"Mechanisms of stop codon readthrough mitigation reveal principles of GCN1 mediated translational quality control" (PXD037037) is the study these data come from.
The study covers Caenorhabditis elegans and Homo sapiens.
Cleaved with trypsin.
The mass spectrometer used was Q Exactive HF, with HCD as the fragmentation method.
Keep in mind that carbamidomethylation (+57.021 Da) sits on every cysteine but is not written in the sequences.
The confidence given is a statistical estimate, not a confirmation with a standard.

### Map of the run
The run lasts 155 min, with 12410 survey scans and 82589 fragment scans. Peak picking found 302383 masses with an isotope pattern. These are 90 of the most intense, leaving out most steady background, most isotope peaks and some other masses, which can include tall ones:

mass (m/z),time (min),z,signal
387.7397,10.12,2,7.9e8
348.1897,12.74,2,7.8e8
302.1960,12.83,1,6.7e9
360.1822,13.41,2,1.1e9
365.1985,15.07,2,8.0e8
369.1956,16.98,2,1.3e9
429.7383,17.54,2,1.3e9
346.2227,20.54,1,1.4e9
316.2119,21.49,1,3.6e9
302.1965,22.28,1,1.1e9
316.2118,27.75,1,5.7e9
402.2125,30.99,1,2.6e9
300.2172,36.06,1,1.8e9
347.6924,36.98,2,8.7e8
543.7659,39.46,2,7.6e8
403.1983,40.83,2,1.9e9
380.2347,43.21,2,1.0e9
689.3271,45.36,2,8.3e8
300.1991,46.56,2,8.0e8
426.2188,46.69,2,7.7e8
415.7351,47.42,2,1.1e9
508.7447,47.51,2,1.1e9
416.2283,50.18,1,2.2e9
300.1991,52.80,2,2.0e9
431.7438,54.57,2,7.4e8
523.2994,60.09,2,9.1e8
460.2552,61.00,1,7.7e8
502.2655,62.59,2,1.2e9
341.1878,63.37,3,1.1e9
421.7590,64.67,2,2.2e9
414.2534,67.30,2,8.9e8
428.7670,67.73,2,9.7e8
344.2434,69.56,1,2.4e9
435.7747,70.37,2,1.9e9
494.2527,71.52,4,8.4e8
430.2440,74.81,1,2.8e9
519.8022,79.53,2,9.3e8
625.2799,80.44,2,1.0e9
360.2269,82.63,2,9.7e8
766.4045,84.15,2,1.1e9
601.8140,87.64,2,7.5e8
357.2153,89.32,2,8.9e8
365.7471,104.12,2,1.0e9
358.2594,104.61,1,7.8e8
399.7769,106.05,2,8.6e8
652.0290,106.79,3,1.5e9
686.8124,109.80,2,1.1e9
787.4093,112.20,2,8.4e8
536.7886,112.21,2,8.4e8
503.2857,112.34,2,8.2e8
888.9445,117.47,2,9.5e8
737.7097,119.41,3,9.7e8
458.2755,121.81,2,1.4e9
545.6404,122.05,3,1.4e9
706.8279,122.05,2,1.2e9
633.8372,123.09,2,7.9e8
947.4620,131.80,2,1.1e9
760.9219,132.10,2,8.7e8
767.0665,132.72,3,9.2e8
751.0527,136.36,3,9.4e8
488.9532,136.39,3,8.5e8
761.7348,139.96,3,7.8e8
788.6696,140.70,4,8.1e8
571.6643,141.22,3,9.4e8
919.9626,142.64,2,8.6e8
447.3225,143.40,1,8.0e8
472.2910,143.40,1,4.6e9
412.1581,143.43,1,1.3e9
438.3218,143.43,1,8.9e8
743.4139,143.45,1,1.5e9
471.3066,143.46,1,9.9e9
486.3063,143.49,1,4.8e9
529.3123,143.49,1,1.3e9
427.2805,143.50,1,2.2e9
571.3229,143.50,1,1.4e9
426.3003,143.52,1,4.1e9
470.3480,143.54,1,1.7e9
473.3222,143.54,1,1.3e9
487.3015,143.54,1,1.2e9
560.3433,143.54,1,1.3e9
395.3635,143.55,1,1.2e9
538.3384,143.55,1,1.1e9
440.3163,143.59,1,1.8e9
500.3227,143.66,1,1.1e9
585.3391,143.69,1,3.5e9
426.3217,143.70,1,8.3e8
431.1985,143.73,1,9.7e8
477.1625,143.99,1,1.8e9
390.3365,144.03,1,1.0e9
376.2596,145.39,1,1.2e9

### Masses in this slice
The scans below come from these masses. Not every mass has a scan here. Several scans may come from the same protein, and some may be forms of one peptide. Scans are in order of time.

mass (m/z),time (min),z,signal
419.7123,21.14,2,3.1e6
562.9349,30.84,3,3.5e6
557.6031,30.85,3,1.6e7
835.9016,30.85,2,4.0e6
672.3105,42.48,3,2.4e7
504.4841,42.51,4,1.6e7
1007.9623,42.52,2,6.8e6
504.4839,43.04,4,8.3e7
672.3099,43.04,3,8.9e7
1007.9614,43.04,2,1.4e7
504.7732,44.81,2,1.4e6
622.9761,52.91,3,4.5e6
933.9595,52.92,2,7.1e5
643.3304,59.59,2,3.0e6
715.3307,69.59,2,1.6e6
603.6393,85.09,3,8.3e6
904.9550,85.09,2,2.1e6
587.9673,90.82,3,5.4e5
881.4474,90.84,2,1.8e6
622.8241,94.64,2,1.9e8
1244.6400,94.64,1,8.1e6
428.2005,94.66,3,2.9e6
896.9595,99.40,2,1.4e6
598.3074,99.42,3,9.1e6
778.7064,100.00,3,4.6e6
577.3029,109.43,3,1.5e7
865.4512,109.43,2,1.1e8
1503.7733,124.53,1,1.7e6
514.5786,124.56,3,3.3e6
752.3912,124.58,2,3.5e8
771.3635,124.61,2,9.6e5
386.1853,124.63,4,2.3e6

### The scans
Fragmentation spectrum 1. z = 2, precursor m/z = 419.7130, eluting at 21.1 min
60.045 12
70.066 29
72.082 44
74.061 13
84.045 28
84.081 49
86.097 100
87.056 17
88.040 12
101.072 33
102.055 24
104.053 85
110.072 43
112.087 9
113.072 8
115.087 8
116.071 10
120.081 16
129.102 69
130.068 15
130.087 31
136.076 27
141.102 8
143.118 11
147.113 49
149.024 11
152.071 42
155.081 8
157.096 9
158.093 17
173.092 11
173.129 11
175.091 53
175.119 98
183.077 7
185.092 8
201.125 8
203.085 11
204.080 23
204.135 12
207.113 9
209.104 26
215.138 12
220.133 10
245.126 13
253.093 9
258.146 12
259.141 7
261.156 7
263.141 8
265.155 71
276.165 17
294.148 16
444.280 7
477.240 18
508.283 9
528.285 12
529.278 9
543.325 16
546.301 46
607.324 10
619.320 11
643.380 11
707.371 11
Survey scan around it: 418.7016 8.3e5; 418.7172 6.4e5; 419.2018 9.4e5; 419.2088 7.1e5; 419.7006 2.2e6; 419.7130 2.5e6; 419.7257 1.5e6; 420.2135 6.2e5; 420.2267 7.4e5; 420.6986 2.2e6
Matched peaks: y_1 +K = 147.113, y_2 +M[+15.9949] = 294.148, y_4 +TL = 508.283, y_6 +AQ = 707.371, b_2 +MA = 203.085, y_1-18 = 129.102, y_1-17 = 130.087, y_4-64 = 444.280, y_5-17 = 619.320, y_6-64 = 643.380, a_2 = 175.091, imm. T = 74.061, imm. Q-17 = 84.045, imm. K-17 = 84.081, imm. L/I = 86.097, imm. Q = 101.072, imm. M = 104.053
Peptide candidates: {"MAQTLM[+15.9949]K": "fairly confident", "MAQTIM[+15.9949]K": "doubtful"}

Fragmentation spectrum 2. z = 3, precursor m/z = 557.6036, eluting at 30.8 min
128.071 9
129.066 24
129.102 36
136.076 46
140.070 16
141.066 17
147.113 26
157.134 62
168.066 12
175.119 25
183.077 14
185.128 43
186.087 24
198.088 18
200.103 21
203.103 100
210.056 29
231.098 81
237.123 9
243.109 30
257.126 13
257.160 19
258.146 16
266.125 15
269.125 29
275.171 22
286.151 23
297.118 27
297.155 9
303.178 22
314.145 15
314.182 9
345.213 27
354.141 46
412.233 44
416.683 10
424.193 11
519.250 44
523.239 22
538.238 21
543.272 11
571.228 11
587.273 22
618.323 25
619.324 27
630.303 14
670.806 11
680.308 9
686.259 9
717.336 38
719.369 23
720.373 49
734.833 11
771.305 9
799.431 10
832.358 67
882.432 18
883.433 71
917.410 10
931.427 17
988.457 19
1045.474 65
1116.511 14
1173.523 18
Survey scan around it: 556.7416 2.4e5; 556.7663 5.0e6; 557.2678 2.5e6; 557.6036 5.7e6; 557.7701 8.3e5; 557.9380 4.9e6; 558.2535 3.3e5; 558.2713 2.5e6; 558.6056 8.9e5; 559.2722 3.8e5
Matched peaks: y_1 +K = 147.113, y_2 +Q = 275.171, y_3 +H = 412.233, y_4 +M = 543.272, y_5 +S = 630.303, y_6 +S = 717.336, y_7 +D = 832.358, y_7(2+) = 416.683, y_8 +V = 931.427, y_9 +G = 988.457, y_10 +G = 1045.474, y_10(2+) = 523.239, y_11 +A = 1116.511, y_12 +G = 1173.523, y_12(2+) = 587.273, b_2 +IA = 185.128, y_1-18 = 129.102, y_2-18 = 257.160, y_2-17 = 258.146, y_15-18(2+) = 670.806, y_16-18(2+) = 734.833, a_2 = 157.134, internal GGA = 186.087, internal AGA = 200.103, internal QGG = 243.109, internal AQG = 257.126, internal AQGG = 314.145
Peptide candidates: {"IAQGGAGAGGVDSSMHQK": "confident"}
Looks chimeric with: TEYTVSEQR [z=2] - y_1 = 175.119, b_2 = 231.098, y_2 = 303.178, y_4 = 519.250, y_5 = 618.323, y_6 = 719.369, y_7 = 882.432

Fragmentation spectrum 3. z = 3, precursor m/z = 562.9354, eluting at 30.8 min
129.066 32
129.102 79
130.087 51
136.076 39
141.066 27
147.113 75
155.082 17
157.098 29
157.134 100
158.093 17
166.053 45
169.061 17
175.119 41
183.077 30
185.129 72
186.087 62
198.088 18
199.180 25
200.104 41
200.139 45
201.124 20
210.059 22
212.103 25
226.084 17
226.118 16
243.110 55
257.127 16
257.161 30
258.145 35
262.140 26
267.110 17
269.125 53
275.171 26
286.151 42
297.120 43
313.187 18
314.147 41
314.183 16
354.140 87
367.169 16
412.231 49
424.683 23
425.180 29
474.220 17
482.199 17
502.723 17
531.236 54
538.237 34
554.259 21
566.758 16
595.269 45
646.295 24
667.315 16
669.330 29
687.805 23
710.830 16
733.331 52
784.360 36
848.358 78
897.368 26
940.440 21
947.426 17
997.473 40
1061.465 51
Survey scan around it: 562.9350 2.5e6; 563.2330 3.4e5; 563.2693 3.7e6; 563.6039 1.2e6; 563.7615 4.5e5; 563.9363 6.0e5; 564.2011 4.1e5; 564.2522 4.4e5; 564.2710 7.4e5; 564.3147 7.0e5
Compared with scan 2, this peptide measures about 16.00 Da heavier. Recurring here: scan 2's b_2, y_1, y_2 and y_3. Shifted by that mass, divided by the ion's charge: that scan's y_5 to 646.295, y_6 to 733.331, y_7 to 848.358, y_7(2+) to 424.683, y_8 to 947.426.
Matched peaks: y_1 +K = 147.113, y_2 +Q = 275.171, y_3 +H = 412.231, y_5 +SM[+15.9949] = 646.295, y_6 +S = 733.331, y_6(2+) = 367.169, y_7 +D = 848.358, y_7(2+) = 424.683, y_8 +V = 947.426, y_8(2+) = 474.220, y_9(2+) +G = 502.723, y_10 +G = 1061.465, y_10(2+) = 531.236, y_11(2+) +A = 566.758, y_12(2+) +G = 595.269, y_15(2+) +GGA = 687.805, b_2 +IA = 185.129, b_3 +Q = 313.187, y_1-18 = 129.102, y_1-17 = 130.087, y_2-18 = 257.161, y_2-17 = 258.145, y_6-64 = 669.330, y_7-64 = 784.360, y_10-64 = 997.473, a_2 = 157.134, internal GGA = 186.087, internal AGA = 200.104, internal QGG = 243.110, internal AQG = 257.127, internal AQGG = 314.147
Peptide candidates: {"IAQGGAGAGGVDSSM[+15.9949]HQK": "confident"}

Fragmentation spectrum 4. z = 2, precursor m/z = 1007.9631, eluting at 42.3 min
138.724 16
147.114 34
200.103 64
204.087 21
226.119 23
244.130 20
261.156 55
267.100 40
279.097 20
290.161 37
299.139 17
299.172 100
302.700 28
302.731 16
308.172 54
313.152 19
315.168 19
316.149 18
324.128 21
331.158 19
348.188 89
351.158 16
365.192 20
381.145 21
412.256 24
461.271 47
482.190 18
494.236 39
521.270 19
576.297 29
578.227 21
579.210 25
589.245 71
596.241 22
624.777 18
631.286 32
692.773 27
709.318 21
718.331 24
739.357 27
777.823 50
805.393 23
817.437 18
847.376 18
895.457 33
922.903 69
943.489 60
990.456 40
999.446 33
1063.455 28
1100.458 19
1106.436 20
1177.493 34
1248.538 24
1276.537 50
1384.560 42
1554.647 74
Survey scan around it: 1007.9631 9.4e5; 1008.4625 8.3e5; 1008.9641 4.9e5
Matched peaks: y_1 +K = 147.114, y_2 +N = 261.156, y_3 +S = 348.188, y_4 +I = 461.271, y_5 +D = 576.297, y_6 +Y = 739.357, y_8 +GV = 895.457, y_17(2+) = 922.903, b_3 +GIH = 308.172, b_4 +G = 365.192, b_5 +E = 494.236, b_6 +H = 631.286, b_7 +S = 718.331, b_8 +E = 847.376, b_10 +SE = 1063.455, b_12 +GG = 1177.493, b_12(2+) = 589.245, b_13 +V = 1276.537, b_15 +YD = 1554.647, b_15(2+) = 777.823, y_2-17 = 244.130, y_3-17 = 331.158, b_3-18 = 290.161, precursor-17(2+) = 999.446, internal YD = 279.097, internal ISN = 315.168, internal DIS = 316.149, internal HGE = 324.128
Peptide candidates: {"GIHGEHSESEGGVYDISNK": "confident"}

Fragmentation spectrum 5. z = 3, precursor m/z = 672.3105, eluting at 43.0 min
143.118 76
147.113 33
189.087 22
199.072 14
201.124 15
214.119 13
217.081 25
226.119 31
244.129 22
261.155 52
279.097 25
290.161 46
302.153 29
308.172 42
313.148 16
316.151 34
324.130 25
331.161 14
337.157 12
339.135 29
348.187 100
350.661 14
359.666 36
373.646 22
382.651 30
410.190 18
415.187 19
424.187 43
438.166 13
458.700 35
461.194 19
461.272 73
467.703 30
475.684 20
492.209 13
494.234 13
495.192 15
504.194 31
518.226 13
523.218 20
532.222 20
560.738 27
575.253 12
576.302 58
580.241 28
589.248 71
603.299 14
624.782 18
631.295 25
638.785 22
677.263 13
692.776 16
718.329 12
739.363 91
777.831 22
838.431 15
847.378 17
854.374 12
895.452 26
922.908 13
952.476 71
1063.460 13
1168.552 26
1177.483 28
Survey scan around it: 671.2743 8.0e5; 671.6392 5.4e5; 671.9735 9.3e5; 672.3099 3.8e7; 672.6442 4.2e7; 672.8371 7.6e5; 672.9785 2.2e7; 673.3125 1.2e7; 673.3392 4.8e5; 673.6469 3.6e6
Same neutral mass as scan 4, in a different charge state. The peaks in common include that scan's y_1, y_2, y_3, y_4, y_5, y_6, y_8 and y_17(2+).
Matched peaks: y_1 +K = 147.113, y_2 +N = 261.155, y_3 +S = 348.187, y_4 +I = 461.272, y_5 +D = 576.302, y_6 +Y = 739.363, y_7 +V = 838.431, y_8 +G = 895.452, y_9 +G = 952.476, y_11 +SE = 1168.552, y_16(2+) = 854.374, y_17(2+) +H = 922.908, b_3 +GIH = 308.172, b_5 +GE = 494.234, b_6 +H = 631.295, b_6(2+) = 316.151, b_7 +S = 718.329, b_7(2+) = 359.666, b_8 +E = 847.378, b_8(2+) = 424.187, b_9(2+) +S = 467.703, b_10(2+) +E = 532.222, b_11(2+) +G = 560.738, b_12 +G = 1177.483, b_12(2+) = 589.248, b_13(2+) +V = 638.785, b_15(2+) +YD = 777.831, y_2-17 = 244.129, y_3-17 = 331.161, b_3-18 = 290.161, b_7-18(2+) = 350.661, b_8-18(2+) = 415.187, b_9-18(2+) = 458.700, b_10-18(2+) = 523.218, b_12-18(2+) = 580.241, a_2 = 143.118, a_6 = 603.299, internal SE-28 = 189.087, internal SE-18 = 199.072, internal IS = 201.124, internal GGV = 214.119, internal SE = 217.081, internal YD = 279.097, internal HGE = 324.130
Peptide candidates: {"GIHGEHSESEGGVYDISNK": "confident"}

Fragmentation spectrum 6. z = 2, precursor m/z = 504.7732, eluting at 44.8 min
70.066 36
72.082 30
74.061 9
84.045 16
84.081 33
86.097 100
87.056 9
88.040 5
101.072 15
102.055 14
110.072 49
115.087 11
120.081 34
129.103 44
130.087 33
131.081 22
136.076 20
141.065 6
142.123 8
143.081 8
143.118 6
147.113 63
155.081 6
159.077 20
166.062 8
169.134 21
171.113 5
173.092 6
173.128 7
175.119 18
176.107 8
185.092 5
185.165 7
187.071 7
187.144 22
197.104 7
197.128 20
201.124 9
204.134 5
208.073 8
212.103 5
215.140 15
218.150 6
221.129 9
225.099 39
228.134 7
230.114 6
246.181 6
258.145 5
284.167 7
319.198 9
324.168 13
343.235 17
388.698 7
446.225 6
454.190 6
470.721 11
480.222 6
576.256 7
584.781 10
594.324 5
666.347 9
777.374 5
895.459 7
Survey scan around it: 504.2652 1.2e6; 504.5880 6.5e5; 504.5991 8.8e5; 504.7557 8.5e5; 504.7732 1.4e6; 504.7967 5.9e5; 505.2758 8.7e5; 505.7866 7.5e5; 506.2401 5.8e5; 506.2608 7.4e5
Matched peaks: y_1 +K = 147.113, y_2 +A = 218.150, y_3 +T = 319.198, y_6 +AFE = 666.347, y_8 +TQ = 895.459, b_2 +LT = 215.140, y_1-18 = 129.103, y_1-17 = 130.087, y_2-17 = 201.124, y_7-17 = 777.374, y_7-18(2+) = 388.698, b_2-18 = 197.128, a_2 = 187.144, imm. T = 74.061, imm. E-18 = 84.045, imm. K-17 = 84.081, imm. L/I = 86.097, imm. Q = 101.072, imm. E = 102.055, imm. F = 120.081
Peptide candidates: {"LTQAFETAK": "confident"}

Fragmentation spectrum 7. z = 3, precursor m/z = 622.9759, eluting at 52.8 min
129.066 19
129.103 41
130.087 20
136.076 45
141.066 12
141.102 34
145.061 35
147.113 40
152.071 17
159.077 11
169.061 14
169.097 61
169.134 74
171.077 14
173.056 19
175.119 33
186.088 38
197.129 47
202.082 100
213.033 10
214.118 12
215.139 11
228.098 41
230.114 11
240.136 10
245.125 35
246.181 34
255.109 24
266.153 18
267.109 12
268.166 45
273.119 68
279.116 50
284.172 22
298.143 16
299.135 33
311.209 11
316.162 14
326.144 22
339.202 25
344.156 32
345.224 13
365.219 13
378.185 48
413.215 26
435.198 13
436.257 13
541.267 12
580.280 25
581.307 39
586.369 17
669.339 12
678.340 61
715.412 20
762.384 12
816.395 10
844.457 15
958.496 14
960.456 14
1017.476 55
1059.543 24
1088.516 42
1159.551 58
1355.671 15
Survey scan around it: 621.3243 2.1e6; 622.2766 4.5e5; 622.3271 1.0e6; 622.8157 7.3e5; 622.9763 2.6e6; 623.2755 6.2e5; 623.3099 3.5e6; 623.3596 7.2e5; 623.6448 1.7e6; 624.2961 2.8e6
Matched peaks: y_1 +K = 147.113, y_3 +HE = 413.215, y_6 +FQQ = 816.395, y_8 +GS = 960.456, y_9 +G = 1017.476, y_10 +A = 1088.516, y_11 +A = 1159.551, y_11(2+) = 580.280, y_13 +PV = 1355.671, y_13(2+) = 678.340, y_15(2+) +PA = 762.384, b_2 +SG = 145.061, b_3 +G = 202.082, b_4 +A = 273.119, b_5 +A = 344.156, y_1-18 = 129.103, y_1-17 = 130.087, b_4-18 = 255.109, b_5-18 = 326.144, a_4 = 245.125, a_5 = 316.162, internal GGA = 186.088, internal AAP = 240.136, internal APV = 268.166, internal APVA = 339.202, internal PAPV = 365.219, internal PAPVA = 436.257
Peptide candidates: {"SGGAAPAPVAAGGSFQQHEK": "confident"}

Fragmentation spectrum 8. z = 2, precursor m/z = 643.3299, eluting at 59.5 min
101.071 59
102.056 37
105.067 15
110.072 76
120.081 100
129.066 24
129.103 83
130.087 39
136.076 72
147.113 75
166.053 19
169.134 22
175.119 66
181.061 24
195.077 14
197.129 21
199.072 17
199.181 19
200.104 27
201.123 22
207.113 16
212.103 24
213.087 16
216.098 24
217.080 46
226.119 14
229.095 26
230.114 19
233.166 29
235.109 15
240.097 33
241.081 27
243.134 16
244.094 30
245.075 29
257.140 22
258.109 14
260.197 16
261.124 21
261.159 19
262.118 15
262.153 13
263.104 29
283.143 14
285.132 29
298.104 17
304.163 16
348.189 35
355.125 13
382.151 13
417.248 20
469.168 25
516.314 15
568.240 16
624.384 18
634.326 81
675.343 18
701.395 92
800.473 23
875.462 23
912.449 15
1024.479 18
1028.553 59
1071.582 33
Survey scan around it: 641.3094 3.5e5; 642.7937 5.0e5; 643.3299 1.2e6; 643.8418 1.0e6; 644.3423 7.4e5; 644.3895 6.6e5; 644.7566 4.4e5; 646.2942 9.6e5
Matched peaks: y_1 +R = 175.119, y_2 +E = 304.163, y_3 +L = 417.248, y_4 +V = 516.314, y_6 +GQ = 701.395, y_7 +V = 800.473, y_10 +GGN = 1028.553, b_2 +QE = 258.109, b_2-18 = 240.097, b_2-17 = 241.081, b_3-17 = 298.104, b_4-17 = 355.125, b_5-17 = 469.168, b_6-17 = 568.240, a_1 = 101.071, a_2 = 230.114, precursor-18(2+) = 634.326, internal GGN = 229.095, internal EGG = 244.094, imm. E = 102.056
Peptide candidates: {"QEGGNVGQVLER": "confident"}

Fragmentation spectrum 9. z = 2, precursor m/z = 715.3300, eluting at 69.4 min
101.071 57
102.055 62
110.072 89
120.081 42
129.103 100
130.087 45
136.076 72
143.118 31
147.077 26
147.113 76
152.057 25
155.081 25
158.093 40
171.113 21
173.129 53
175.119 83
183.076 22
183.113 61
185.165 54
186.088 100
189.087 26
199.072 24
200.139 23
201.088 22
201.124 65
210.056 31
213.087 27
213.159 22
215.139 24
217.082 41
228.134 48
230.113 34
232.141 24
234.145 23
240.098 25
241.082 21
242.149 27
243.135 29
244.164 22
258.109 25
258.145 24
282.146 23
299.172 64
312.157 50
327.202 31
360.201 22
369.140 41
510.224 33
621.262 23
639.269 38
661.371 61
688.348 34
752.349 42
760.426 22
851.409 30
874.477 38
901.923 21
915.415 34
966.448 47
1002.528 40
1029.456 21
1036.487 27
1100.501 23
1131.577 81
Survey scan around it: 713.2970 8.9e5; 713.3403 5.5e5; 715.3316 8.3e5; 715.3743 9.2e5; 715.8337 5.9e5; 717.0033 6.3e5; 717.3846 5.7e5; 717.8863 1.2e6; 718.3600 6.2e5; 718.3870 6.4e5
Matched peaks: y_1 +K = 147.113, y_2 +S = 234.145, y_4 +M[+15.9949]E = 510.224, y_5 +E = 639.269, y_6 +L = 752.349, y_7 +Y = 915.415, y_8 +N = 1029.456, y_9 +A = 1100.501, b_2 +LS = 201.124, y_1-18 = 129.103, y_1-17 = 130.087, y_5-18 = 621.262, y_6-64 = 688.348, b_2-18 = 183.113, b_3-18 = 312.157, a_2 = 173.129, imm. E = 102.055, imm. Y = 136.076
Peptide candidates: {"LSEANYLEM[+15.9949]ESK": "confident"}

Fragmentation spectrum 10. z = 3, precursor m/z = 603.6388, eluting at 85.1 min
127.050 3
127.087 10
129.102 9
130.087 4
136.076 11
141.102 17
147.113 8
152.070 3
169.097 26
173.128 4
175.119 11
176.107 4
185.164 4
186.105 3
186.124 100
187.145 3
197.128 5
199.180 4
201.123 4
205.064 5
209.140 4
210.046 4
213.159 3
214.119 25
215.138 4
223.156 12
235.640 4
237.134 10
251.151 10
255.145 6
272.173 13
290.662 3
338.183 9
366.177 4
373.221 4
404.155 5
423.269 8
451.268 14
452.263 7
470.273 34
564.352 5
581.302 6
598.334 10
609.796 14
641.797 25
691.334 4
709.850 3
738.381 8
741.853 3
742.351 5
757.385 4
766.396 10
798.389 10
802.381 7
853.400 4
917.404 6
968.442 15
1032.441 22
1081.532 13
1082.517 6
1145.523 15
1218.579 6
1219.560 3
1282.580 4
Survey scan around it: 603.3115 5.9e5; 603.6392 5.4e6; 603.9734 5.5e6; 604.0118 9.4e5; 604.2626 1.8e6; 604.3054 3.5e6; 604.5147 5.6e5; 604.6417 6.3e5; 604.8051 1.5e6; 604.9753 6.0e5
Matched peaks: y_1 +R = 175.119, y_2 +P = 272.173, y_3 +T = 373.221, y_4 +P = 470.273, y_4(2+) = 235.640, y_5 +Q = 598.334, y_7 +GM[+15.9949] = 802.381, y_8 +D = 917.404, y_9 +D = 1032.441, y_10 +I = 1145.523, y_11 +H = 1282.580, y_11(2+) = 641.797, y_12(2+) +V = 691.334, y_13(2+) +T = 741.853, y_14(2+) +L = 798.389, b_2 +NV = 214.119, y_2-17 = 255.145, y_4-18 = 452.263, y_5-17 = 581.302, y_5-18(2+) = 290.662, y_9-64 = 968.442, y_10-64 = 1081.532, y_11-64 = 1218.579, y_11-64(2+) = 609.796, y_14-64(2+) = 766.396, b_13-18(2+) = 709.850, a_2 = 186.124, internal TV-28 = 173.128, internal VL-28 = 185.164, internal LT-28 = 187.145, internal LT-18 = 197.128, internal TV = 201.123, internal GM[+15.9949] = 205.064, internal VH-28 = 209.140, internal VL = 213.159, internal LT = 215.138, internal HI-28 = 223.156, internal VH = 237.134, internal HI = 251.151, internal TVH = 338.183, internal HID = 366.177, internal LTVH = 451.268, y_13(2+)+i = 742.351
Peptide candidates: {"NVLTVHIDDGM[+15.9949]QPTPR": "confident"}

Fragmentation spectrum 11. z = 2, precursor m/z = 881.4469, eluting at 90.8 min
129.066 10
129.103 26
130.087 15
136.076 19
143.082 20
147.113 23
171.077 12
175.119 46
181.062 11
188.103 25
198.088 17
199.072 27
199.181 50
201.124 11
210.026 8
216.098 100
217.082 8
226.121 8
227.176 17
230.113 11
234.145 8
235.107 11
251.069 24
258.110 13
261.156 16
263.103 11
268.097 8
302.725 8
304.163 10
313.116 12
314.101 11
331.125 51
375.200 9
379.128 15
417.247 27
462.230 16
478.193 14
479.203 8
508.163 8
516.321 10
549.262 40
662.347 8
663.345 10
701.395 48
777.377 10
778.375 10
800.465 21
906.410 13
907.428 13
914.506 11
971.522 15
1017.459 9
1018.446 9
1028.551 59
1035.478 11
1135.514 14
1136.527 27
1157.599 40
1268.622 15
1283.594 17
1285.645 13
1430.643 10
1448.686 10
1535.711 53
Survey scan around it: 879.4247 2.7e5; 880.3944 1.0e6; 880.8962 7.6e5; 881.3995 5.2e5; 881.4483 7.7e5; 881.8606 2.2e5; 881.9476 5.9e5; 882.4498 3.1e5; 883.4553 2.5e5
Compared with scan 8, the neutral mass is about 476.23 Da heavier. Recurring here: that scan's y_1, y_2, y_3, y_4, y_6, y_7 and y_10.
Matched peaks: y_1 +R = 175.119, y_2 +E = 304.163, y_3 +L = 417.247, y_4 +V = 516.321, y_6 +GQ = 701.395, y_7 +V = 800.465, y_8 +N = 914.506, y_9 +G = 971.522, y_10 +G = 1028.551, y_11 +E = 1157.599, y_12 +Q = 1285.645, y_13 +M[+31.9898] = 1448.686, y_14 +S = 1535.711, b_2 +II = 227.176, y_12-17 = 1268.622, a_2 = 199.181, internal SM[+31.9898]Q = 379.128
Peptide candidates: {"IISM[+31.9898]QEGGNVGQVLER": "fairly confident"}

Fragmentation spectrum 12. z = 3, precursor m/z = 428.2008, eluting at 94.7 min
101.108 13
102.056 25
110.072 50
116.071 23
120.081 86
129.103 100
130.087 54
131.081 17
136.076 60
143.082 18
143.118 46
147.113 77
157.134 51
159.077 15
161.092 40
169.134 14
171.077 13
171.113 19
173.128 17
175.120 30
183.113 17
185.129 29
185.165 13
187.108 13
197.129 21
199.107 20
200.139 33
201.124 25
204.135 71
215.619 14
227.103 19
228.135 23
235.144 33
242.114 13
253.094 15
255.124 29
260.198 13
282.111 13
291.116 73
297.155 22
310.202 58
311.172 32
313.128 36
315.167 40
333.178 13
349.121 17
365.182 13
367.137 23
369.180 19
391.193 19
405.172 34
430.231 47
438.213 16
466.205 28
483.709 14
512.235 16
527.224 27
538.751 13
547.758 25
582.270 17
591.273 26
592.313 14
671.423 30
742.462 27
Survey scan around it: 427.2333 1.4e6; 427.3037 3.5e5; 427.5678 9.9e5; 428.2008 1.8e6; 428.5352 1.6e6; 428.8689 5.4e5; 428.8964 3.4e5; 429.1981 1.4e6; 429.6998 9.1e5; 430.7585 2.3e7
Matched peaks: y_1 +K = 147.113, y_2 +G = 204.135, y_3 +E = 333.178, y_4 +P = 430.231, y_4(2+) = 215.619, y_9(2+) = 512.235, y_10(2+) +A = 547.758, y_11(2+) +S = 591.273, y_1-18 = 129.103, y_1-17 = 130.087, y_2-17 = 187.108, y_3-18 = 315.167, y_10-18(2+) = 538.751, y_11-18(2+) = 582.270, b_2-18 = 171.077, b_3-18 = 242.114, a_2 = 161.092, imm. K = 101.108, imm. E = 102.056
Peptide candidates: {"TSALVDLDPEGK plus a calcium ion in place of two protons (+37.947 Da), site not determined": "fairly confident"}

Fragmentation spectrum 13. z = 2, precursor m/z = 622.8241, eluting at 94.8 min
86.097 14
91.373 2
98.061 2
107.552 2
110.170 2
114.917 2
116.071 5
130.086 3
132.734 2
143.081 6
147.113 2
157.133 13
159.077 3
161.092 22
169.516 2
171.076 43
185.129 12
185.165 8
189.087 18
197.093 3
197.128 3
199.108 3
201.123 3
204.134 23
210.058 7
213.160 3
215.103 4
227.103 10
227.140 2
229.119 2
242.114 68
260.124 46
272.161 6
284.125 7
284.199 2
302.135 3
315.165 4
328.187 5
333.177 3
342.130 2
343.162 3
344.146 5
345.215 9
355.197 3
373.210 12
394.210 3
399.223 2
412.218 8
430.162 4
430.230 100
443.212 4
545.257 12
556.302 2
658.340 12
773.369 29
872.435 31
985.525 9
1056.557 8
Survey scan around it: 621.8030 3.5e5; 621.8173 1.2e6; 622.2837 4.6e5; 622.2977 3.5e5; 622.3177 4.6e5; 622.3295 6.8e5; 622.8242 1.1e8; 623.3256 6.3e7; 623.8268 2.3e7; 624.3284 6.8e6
Compared with scan 12, this peptide measures about 37.95 Da lighter. Recurring here: that scan's y_1, y_2, y_3 and y_4.
Matched peaks: y_1 +K = 147.113, y_2 +G = 204.134, y_3 +E = 333.177, y_4 +P = 430.230, y_5 +D = 545.257, y_6 +L = 658.340, y_7 +D = 773.369, y_8 +V = 872.435, y_9 +L = 985.525, y_10 +A = 1056.557, b_2 +TS = 189.087, b_3 +A = 260.124, b_4 +L = 373.210, y_1-17 = 130.086, y_3-18 = 315.165, y_4-18 = 412.218, b_2-18 = 171.076, b_3-18 = 242.114, b_4-18 = 355.197, a_2 = 161.092, a_4 = 345.215, internal AL-28 = 157.133, internal SA = 159.077, internal AL = 185.129, internal LV-28 = 185.165, internal PE-28 = 199.108, internal DL-28 = 201.123, internal LV = 213.160, internal VD = 215.103, internal PE = 227.103, internal DL = 229.119, internal SAL = 272.161, internal PEG = 284.125, internal ALV = 284.199, internal LVD = 328.187, internal DPE = 342.130, internal DLD = 344.146, internal ALVD = 399.223, internal VDLD = 443.212, imm. L/I = 86.097
Peptide candidates: {"TSALVDLDPEGK": "confident"}

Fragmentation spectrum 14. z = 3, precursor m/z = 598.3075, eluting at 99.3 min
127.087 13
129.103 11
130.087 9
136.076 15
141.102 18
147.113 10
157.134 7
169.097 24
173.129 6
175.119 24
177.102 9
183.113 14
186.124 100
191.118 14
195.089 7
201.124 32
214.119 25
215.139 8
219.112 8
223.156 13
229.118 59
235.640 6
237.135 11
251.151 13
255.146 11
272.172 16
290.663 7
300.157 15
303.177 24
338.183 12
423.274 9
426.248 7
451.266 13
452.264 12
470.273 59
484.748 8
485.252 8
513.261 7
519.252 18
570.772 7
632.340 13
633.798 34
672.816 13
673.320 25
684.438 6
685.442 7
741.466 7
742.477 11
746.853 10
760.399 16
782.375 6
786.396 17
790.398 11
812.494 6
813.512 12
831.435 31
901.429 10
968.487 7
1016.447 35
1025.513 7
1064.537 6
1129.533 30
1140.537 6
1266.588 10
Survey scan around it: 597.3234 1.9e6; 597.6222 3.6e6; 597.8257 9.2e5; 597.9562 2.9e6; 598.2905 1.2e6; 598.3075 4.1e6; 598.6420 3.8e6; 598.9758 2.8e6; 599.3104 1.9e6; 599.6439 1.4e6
Against scan 10, this peptide measures about 15.99 Da lighter. Shared peaks include scan 10's b_2, y_1, y_2, y_4 and y_4(2+). Moved by the same mass: that scan's y_7 to 786.396, y_8 to 901.429, y_9 to 1016.447, y_10 to 1129.533, y_11 to 1266.588.
Matched peaks: y_1 +R = 175.119, y_2 +P = 272.172, y_4 +PT = 470.273, y_4(2+) = 235.640, y_7 +GMQ = 786.396, y_8 +D = 901.429, y_9 +D = 1016.447, y_10 +I = 1129.533, y_11 +H = 1266.588, y_11(2+) = 633.798, y_14(2+) +LTV = 790.398, b_2 +NV = 214.119, b_10 = 1064.537, y_2-17 = 255.146, y_4-18 = 452.264, y_5-18(2+) = 290.663, a_2 = 186.124, internal TV-28 = 173.129, internal TV-18 = 183.113, internal TV = 201.124, internal LT = 215.139, internal HI-28 = 223.156, internal VH = 237.135, internal HI = 251.151, internal TVH = 338.183, internal LTVH = 451.266
Peptide candidates: {"NVLTVHIDDGMQPTPR": "confident"}
Looks chimeric with: LDAFGFDGHAQISEQR [z=3] - b_2 = 229.118, b_3 = 300.157, y_2 = 303.177, y_4 = 519.252, y_5 = 632.340, y_6 = 760.399, y_7 = 831.435, y_8 = 968.487, y_9 = 1025.513, y_10 = 1140.537

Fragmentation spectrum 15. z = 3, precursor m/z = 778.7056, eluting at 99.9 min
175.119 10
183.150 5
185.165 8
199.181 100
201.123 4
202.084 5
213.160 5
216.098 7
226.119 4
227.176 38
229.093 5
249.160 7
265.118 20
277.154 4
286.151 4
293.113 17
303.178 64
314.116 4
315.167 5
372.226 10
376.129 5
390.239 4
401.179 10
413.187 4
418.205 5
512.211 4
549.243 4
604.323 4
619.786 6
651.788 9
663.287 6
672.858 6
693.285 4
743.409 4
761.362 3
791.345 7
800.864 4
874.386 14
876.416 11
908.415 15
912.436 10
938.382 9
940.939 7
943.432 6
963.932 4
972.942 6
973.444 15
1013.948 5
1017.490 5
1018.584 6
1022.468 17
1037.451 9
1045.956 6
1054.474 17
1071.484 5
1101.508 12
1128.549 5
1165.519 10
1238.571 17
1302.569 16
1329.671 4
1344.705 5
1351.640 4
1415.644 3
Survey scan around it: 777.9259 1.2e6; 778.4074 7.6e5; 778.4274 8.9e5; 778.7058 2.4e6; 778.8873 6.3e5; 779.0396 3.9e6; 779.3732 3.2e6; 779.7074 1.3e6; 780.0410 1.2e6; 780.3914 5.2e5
Matched peaks: y_1 +R = 175.119, y_2 +Q = 303.178, y_3 +D = 418.205, y_4 +M = 549.243, y_5 +N = 663.287, y_6 +Q = 791.345, y_7 +M[+15.9949] = 938.382, y_8 +V = 1037.451, y_9 +Q = 1165.519, y_10 +H = 1302.569, y_10(2+) = 651.788, y_11 +I = 1415.644, y_13(2+) +NA = 800.864, y_15(2+) +SQ = 908.415, y_16(2+) +E = 972.942, y_17(2+) +Y = 1054.474, b_2 +LI = 227.176, b_3 +Y = 390.239, y_2-17 = 286.151, y_3-17 = 401.179, y_7-64 = 874.386, y_9-64 = 1101.508, y_10-64 = 1238.571, y_10-64(2+) = 619.786, y_15-64(2+) = 876.416, y_16-64(2+) = 940.939, y_16-18(2+) = 963.932, y_17-64(2+) = 1022.468, y_17-17(2+) = 1045.956, b_3-18 = 372.226, b_18-18(2+) = 1071.484, a_2 = 199.181, internal SQ = 216.098, internal IY-28 = 249.160, internal YE-28 = 265.118, internal IY = 277.154, internal YE = 293.113
Peptide candidates: {"LIYESQNAIHQVM[+15.9949]QNMDQR": "confident"}

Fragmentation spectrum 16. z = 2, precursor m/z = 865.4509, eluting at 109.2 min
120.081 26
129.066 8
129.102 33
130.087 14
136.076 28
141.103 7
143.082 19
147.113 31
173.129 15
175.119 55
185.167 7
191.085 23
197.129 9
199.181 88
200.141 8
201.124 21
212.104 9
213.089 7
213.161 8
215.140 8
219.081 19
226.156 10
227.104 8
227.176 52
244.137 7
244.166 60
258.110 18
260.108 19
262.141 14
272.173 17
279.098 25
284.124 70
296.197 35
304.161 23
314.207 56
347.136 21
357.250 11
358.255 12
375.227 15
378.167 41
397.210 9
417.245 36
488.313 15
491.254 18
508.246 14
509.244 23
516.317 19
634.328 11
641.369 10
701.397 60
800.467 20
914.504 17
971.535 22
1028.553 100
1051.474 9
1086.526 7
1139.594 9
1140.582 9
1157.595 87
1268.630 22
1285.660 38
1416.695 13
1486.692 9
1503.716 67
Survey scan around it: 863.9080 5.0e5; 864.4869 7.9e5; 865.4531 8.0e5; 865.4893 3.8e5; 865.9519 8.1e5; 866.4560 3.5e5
Against scan 11, the neutral mass is about 31.99 Da lighter. Recurring here: scan 11's y_4, y_6, y_7, y_8, y_9, y_10, y_11 and y_12. Shifted by that mass: scan 11's y_13 to 1416.695, y_14 to 1503.716.
Matched peaks: y_1 +R = 175.119, y_2 +E = 304.161, y_3 +L = 417.245, y_4 +V = 516.317, y_6 +GQ = 701.397, y_7 +V = 800.467, y_8 +N = 914.504, y_9 +G = 971.535, y_10 +G = 1028.553, y_11 +E = 1157.595, y_12 +Q = 1285.660, y_13 +M = 1416.695, y_14 +S = 1503.716, b_2 +II = 227.176, b_3 +S = 314.207, b_11 = 1086.526, y_11-18 = 1139.594, y_11-17 = 1140.582, y_12-17 = 1268.630, y_12-18(2+) = 634.328, y_14-17 = 1486.692, b_3-18 = 296.197, a_2 = 199.181, internal IS-28 = 173.129, internal VL-28 = 185.167, internal SM-28 = 191.085, internal IS = 201.124, internal VL = 213.161, internal SM = 219.081, internal QE = 258.110, internal MQ = 260.108, internal SMQ = 347.136
Peptide candidates: {"IISMQEGGNVGQVLER": "confident"}

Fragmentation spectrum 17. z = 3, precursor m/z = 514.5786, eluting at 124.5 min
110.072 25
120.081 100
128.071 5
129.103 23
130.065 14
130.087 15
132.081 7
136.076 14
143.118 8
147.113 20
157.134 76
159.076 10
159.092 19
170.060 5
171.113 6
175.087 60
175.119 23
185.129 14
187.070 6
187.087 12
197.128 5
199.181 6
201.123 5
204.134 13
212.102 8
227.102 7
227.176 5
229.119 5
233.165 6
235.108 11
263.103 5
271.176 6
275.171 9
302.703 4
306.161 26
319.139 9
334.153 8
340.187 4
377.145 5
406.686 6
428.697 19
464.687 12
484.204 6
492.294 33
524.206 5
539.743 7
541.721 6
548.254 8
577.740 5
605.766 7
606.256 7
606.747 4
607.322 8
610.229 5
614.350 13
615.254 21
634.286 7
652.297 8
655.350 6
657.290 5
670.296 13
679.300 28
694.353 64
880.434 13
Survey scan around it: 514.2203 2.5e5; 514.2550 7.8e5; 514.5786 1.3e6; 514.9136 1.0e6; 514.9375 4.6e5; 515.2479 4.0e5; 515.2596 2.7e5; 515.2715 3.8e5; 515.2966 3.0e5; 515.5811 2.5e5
Matched peaks: y_1 +K = 147.113, y_2 +G = 204.134, y_3 +A = 275.171, y_6 +PEL = 614.350, y_10(2+) = 548.254, y_11(2+) +D = 605.766, y_12(2+) +F = 679.300, b_2 +AI = 185.129, y_1-18 = 129.103, y_1-17 = 130.087, y_10-17(2+) = 539.743, y_12-18(2+) = 670.296, a_2 = 157.134, internal PEL = 340.187, internal FDN = 377.145, imm. F = 120.081
Peptide candidates: {"AIFDNITDPELAGK, carrying a calcium ion in place of two protons (+37.947 Da) at an undetermined site": "fairly confident"}

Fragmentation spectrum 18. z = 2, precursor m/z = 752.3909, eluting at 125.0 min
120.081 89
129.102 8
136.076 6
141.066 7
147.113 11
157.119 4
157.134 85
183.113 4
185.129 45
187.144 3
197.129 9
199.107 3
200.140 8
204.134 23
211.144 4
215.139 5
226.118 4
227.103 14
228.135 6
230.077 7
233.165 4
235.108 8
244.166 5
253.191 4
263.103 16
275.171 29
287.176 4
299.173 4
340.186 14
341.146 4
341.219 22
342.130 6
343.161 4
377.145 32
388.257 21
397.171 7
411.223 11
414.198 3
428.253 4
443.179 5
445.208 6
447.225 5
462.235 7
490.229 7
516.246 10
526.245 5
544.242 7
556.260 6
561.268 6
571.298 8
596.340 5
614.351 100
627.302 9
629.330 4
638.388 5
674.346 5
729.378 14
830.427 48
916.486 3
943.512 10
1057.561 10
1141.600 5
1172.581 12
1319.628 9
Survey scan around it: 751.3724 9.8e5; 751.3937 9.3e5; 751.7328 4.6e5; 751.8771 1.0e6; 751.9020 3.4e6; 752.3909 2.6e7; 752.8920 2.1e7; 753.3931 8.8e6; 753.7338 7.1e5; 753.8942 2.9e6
Against scan 17, this peptide measures about 37.95 Da lighter. Shared peaks include that scan's b_2, y_1, y_2, y_3 and y_6.
Matched peaks: y_1 +K = 147.113, y_2 +G = 204.134, y_3 +A = 275.171, y_4 +L = 388.257, y_6 +PE = 614.351, y_7 +D = 729.378, y_8 +T = 830.427, y_9 +I = 943.512, y_10 +N = 1057.561, y_11 +D = 1172.581, b_2 +AI = 185.129, b_4 +FD = 447.225, b_5 +N = 561.268, b_6 +I = 674.346, y_1-18 = 129.102, y_6-18 = 596.340, b_5-17 = 544.242, a_2 = 157.134, internal IT-28 = 187.144, internal IT-18 = 197.129, internal PE-28 = 199.107, internal NI-28 = 200.140, internal IT = 215.139, internal PE = 227.103, internal NI = 228.135, internal DN = 230.077, internal FD-28 = 235.108, internal FD = 263.103, internal PEL = 340.186, internal DPE = 342.130, internal DNI = 343.161, internal FDN = 377.145, internal PELA = 411.223, internal TDPE = 443.179, internal IFDN = 490.229, imm. F = 120.081
Peptide candidates: {"AIFDNITDPELAGK": "confident"}

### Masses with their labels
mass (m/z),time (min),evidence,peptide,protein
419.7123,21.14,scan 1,MAQTLM[+15.9949]K,vha-14 (or a close relative)
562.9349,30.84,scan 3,IAQGGAGAGGVDSSM[+15.9949]HQK,ile-1
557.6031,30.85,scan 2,IAQGGAGAGGVDSSMHQK,ile-1
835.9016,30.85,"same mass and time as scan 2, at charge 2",IAQGGAGAGGVDSSMHQK,ile-1
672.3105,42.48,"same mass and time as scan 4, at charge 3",GIHGEHSESEGGVYDISNK,F46H5.3
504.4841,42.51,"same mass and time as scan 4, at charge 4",GIHGEHSESEGGVYDISNK,F46H5.3
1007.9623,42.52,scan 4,GIHGEHSESEGGVYDISNK,F46H5.3
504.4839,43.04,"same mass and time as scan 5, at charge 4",GIHGEHSESEGGVYDISNK,F46H5.3
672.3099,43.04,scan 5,GIHGEHSESEGGVYDISNK,F46H5.3
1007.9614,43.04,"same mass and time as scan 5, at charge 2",GIHGEHSESEGGVYDISNK,F46H5.3
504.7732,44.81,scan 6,LTQAFETAK,tir-1
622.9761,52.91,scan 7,SGGAAPAPVAAGGSFQQHEK,ile-1
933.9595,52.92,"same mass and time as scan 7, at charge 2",SGGAAPAPVAAGGSFQQHEK,ile-1
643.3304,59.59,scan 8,QEGGNVGQVLER,F46H5.3
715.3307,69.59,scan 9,LSEANYLEM[+15.9949]ESK,F46H5.3
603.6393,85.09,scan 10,NVLTVHIDDGM[+15.9949]QPTPR,ile-1
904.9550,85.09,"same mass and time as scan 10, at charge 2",NVLTVHIDDGM[+15.9949]QPTPR,ile-1
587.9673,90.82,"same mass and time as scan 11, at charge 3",IISM[+31.9898]QEGGNVGQVLER,F46H5.3
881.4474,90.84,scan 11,IISM[+31.9898]QEGGNVGQVLER,F46H5.3
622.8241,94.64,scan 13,TSALVDLDPEGK,F46H5.3
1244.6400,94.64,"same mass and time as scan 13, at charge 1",TSALVDLDPEGK,F46H5.3
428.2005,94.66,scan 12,"TSALVDLDPEGK and a calcium ion in place of two protons (+37.947 Da), position not fixed by the fragments",F46H5.3
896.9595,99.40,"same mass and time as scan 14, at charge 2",NVLTVHIDDGMQPTPR,ile-1
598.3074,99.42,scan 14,NVLTVHIDDGMQPTPR,ile-1
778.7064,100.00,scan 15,LIYESQNAIHQVM[+15.9949]QNMDQR,ile-1
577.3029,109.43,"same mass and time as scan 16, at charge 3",IISMQEGGNVGQVLER,F46H5.3
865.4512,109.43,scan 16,IISMQEGGNVGQVLER,F46H5.3
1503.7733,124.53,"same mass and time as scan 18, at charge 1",AIFDNITDPELAGK,F46H5.3
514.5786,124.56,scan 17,AIFDNITDPELAGK with a calcium ion in place of two protons (+37.947 Da); the site is not settled,F46H5.3
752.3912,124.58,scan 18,AIFDNITDPELAGK,F46H5.3
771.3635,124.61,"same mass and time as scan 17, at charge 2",AIFDNITDPELAGK with a calcium ion in place of two protons (+37.947 Da) (unlocalised),F46H5.3
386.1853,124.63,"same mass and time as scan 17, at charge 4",AIFDNITDPELAGK with a calcium ion in place of two protons (+37.947 Da); the site is not settled,F46H5.3

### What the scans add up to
- Scans 2, 3, 7, 10, 14 and 15: 4 peptides of ERGIC-53-like protein (ile-1, G5EDE8). These scans cover residues 193-208, 319-337, 356-375 and 410-427 of its 492 residues.
- Scans 4, 5, 8, 9, 11, 12, 13, 16, 17 and 18: 6 peptides of Probable arginine kinase F46H5.3 (F46H5.3, Q10454). These scans cover residues 147-158, 180-191, 194-207, 271-286 and 350-368 of its 396 residues.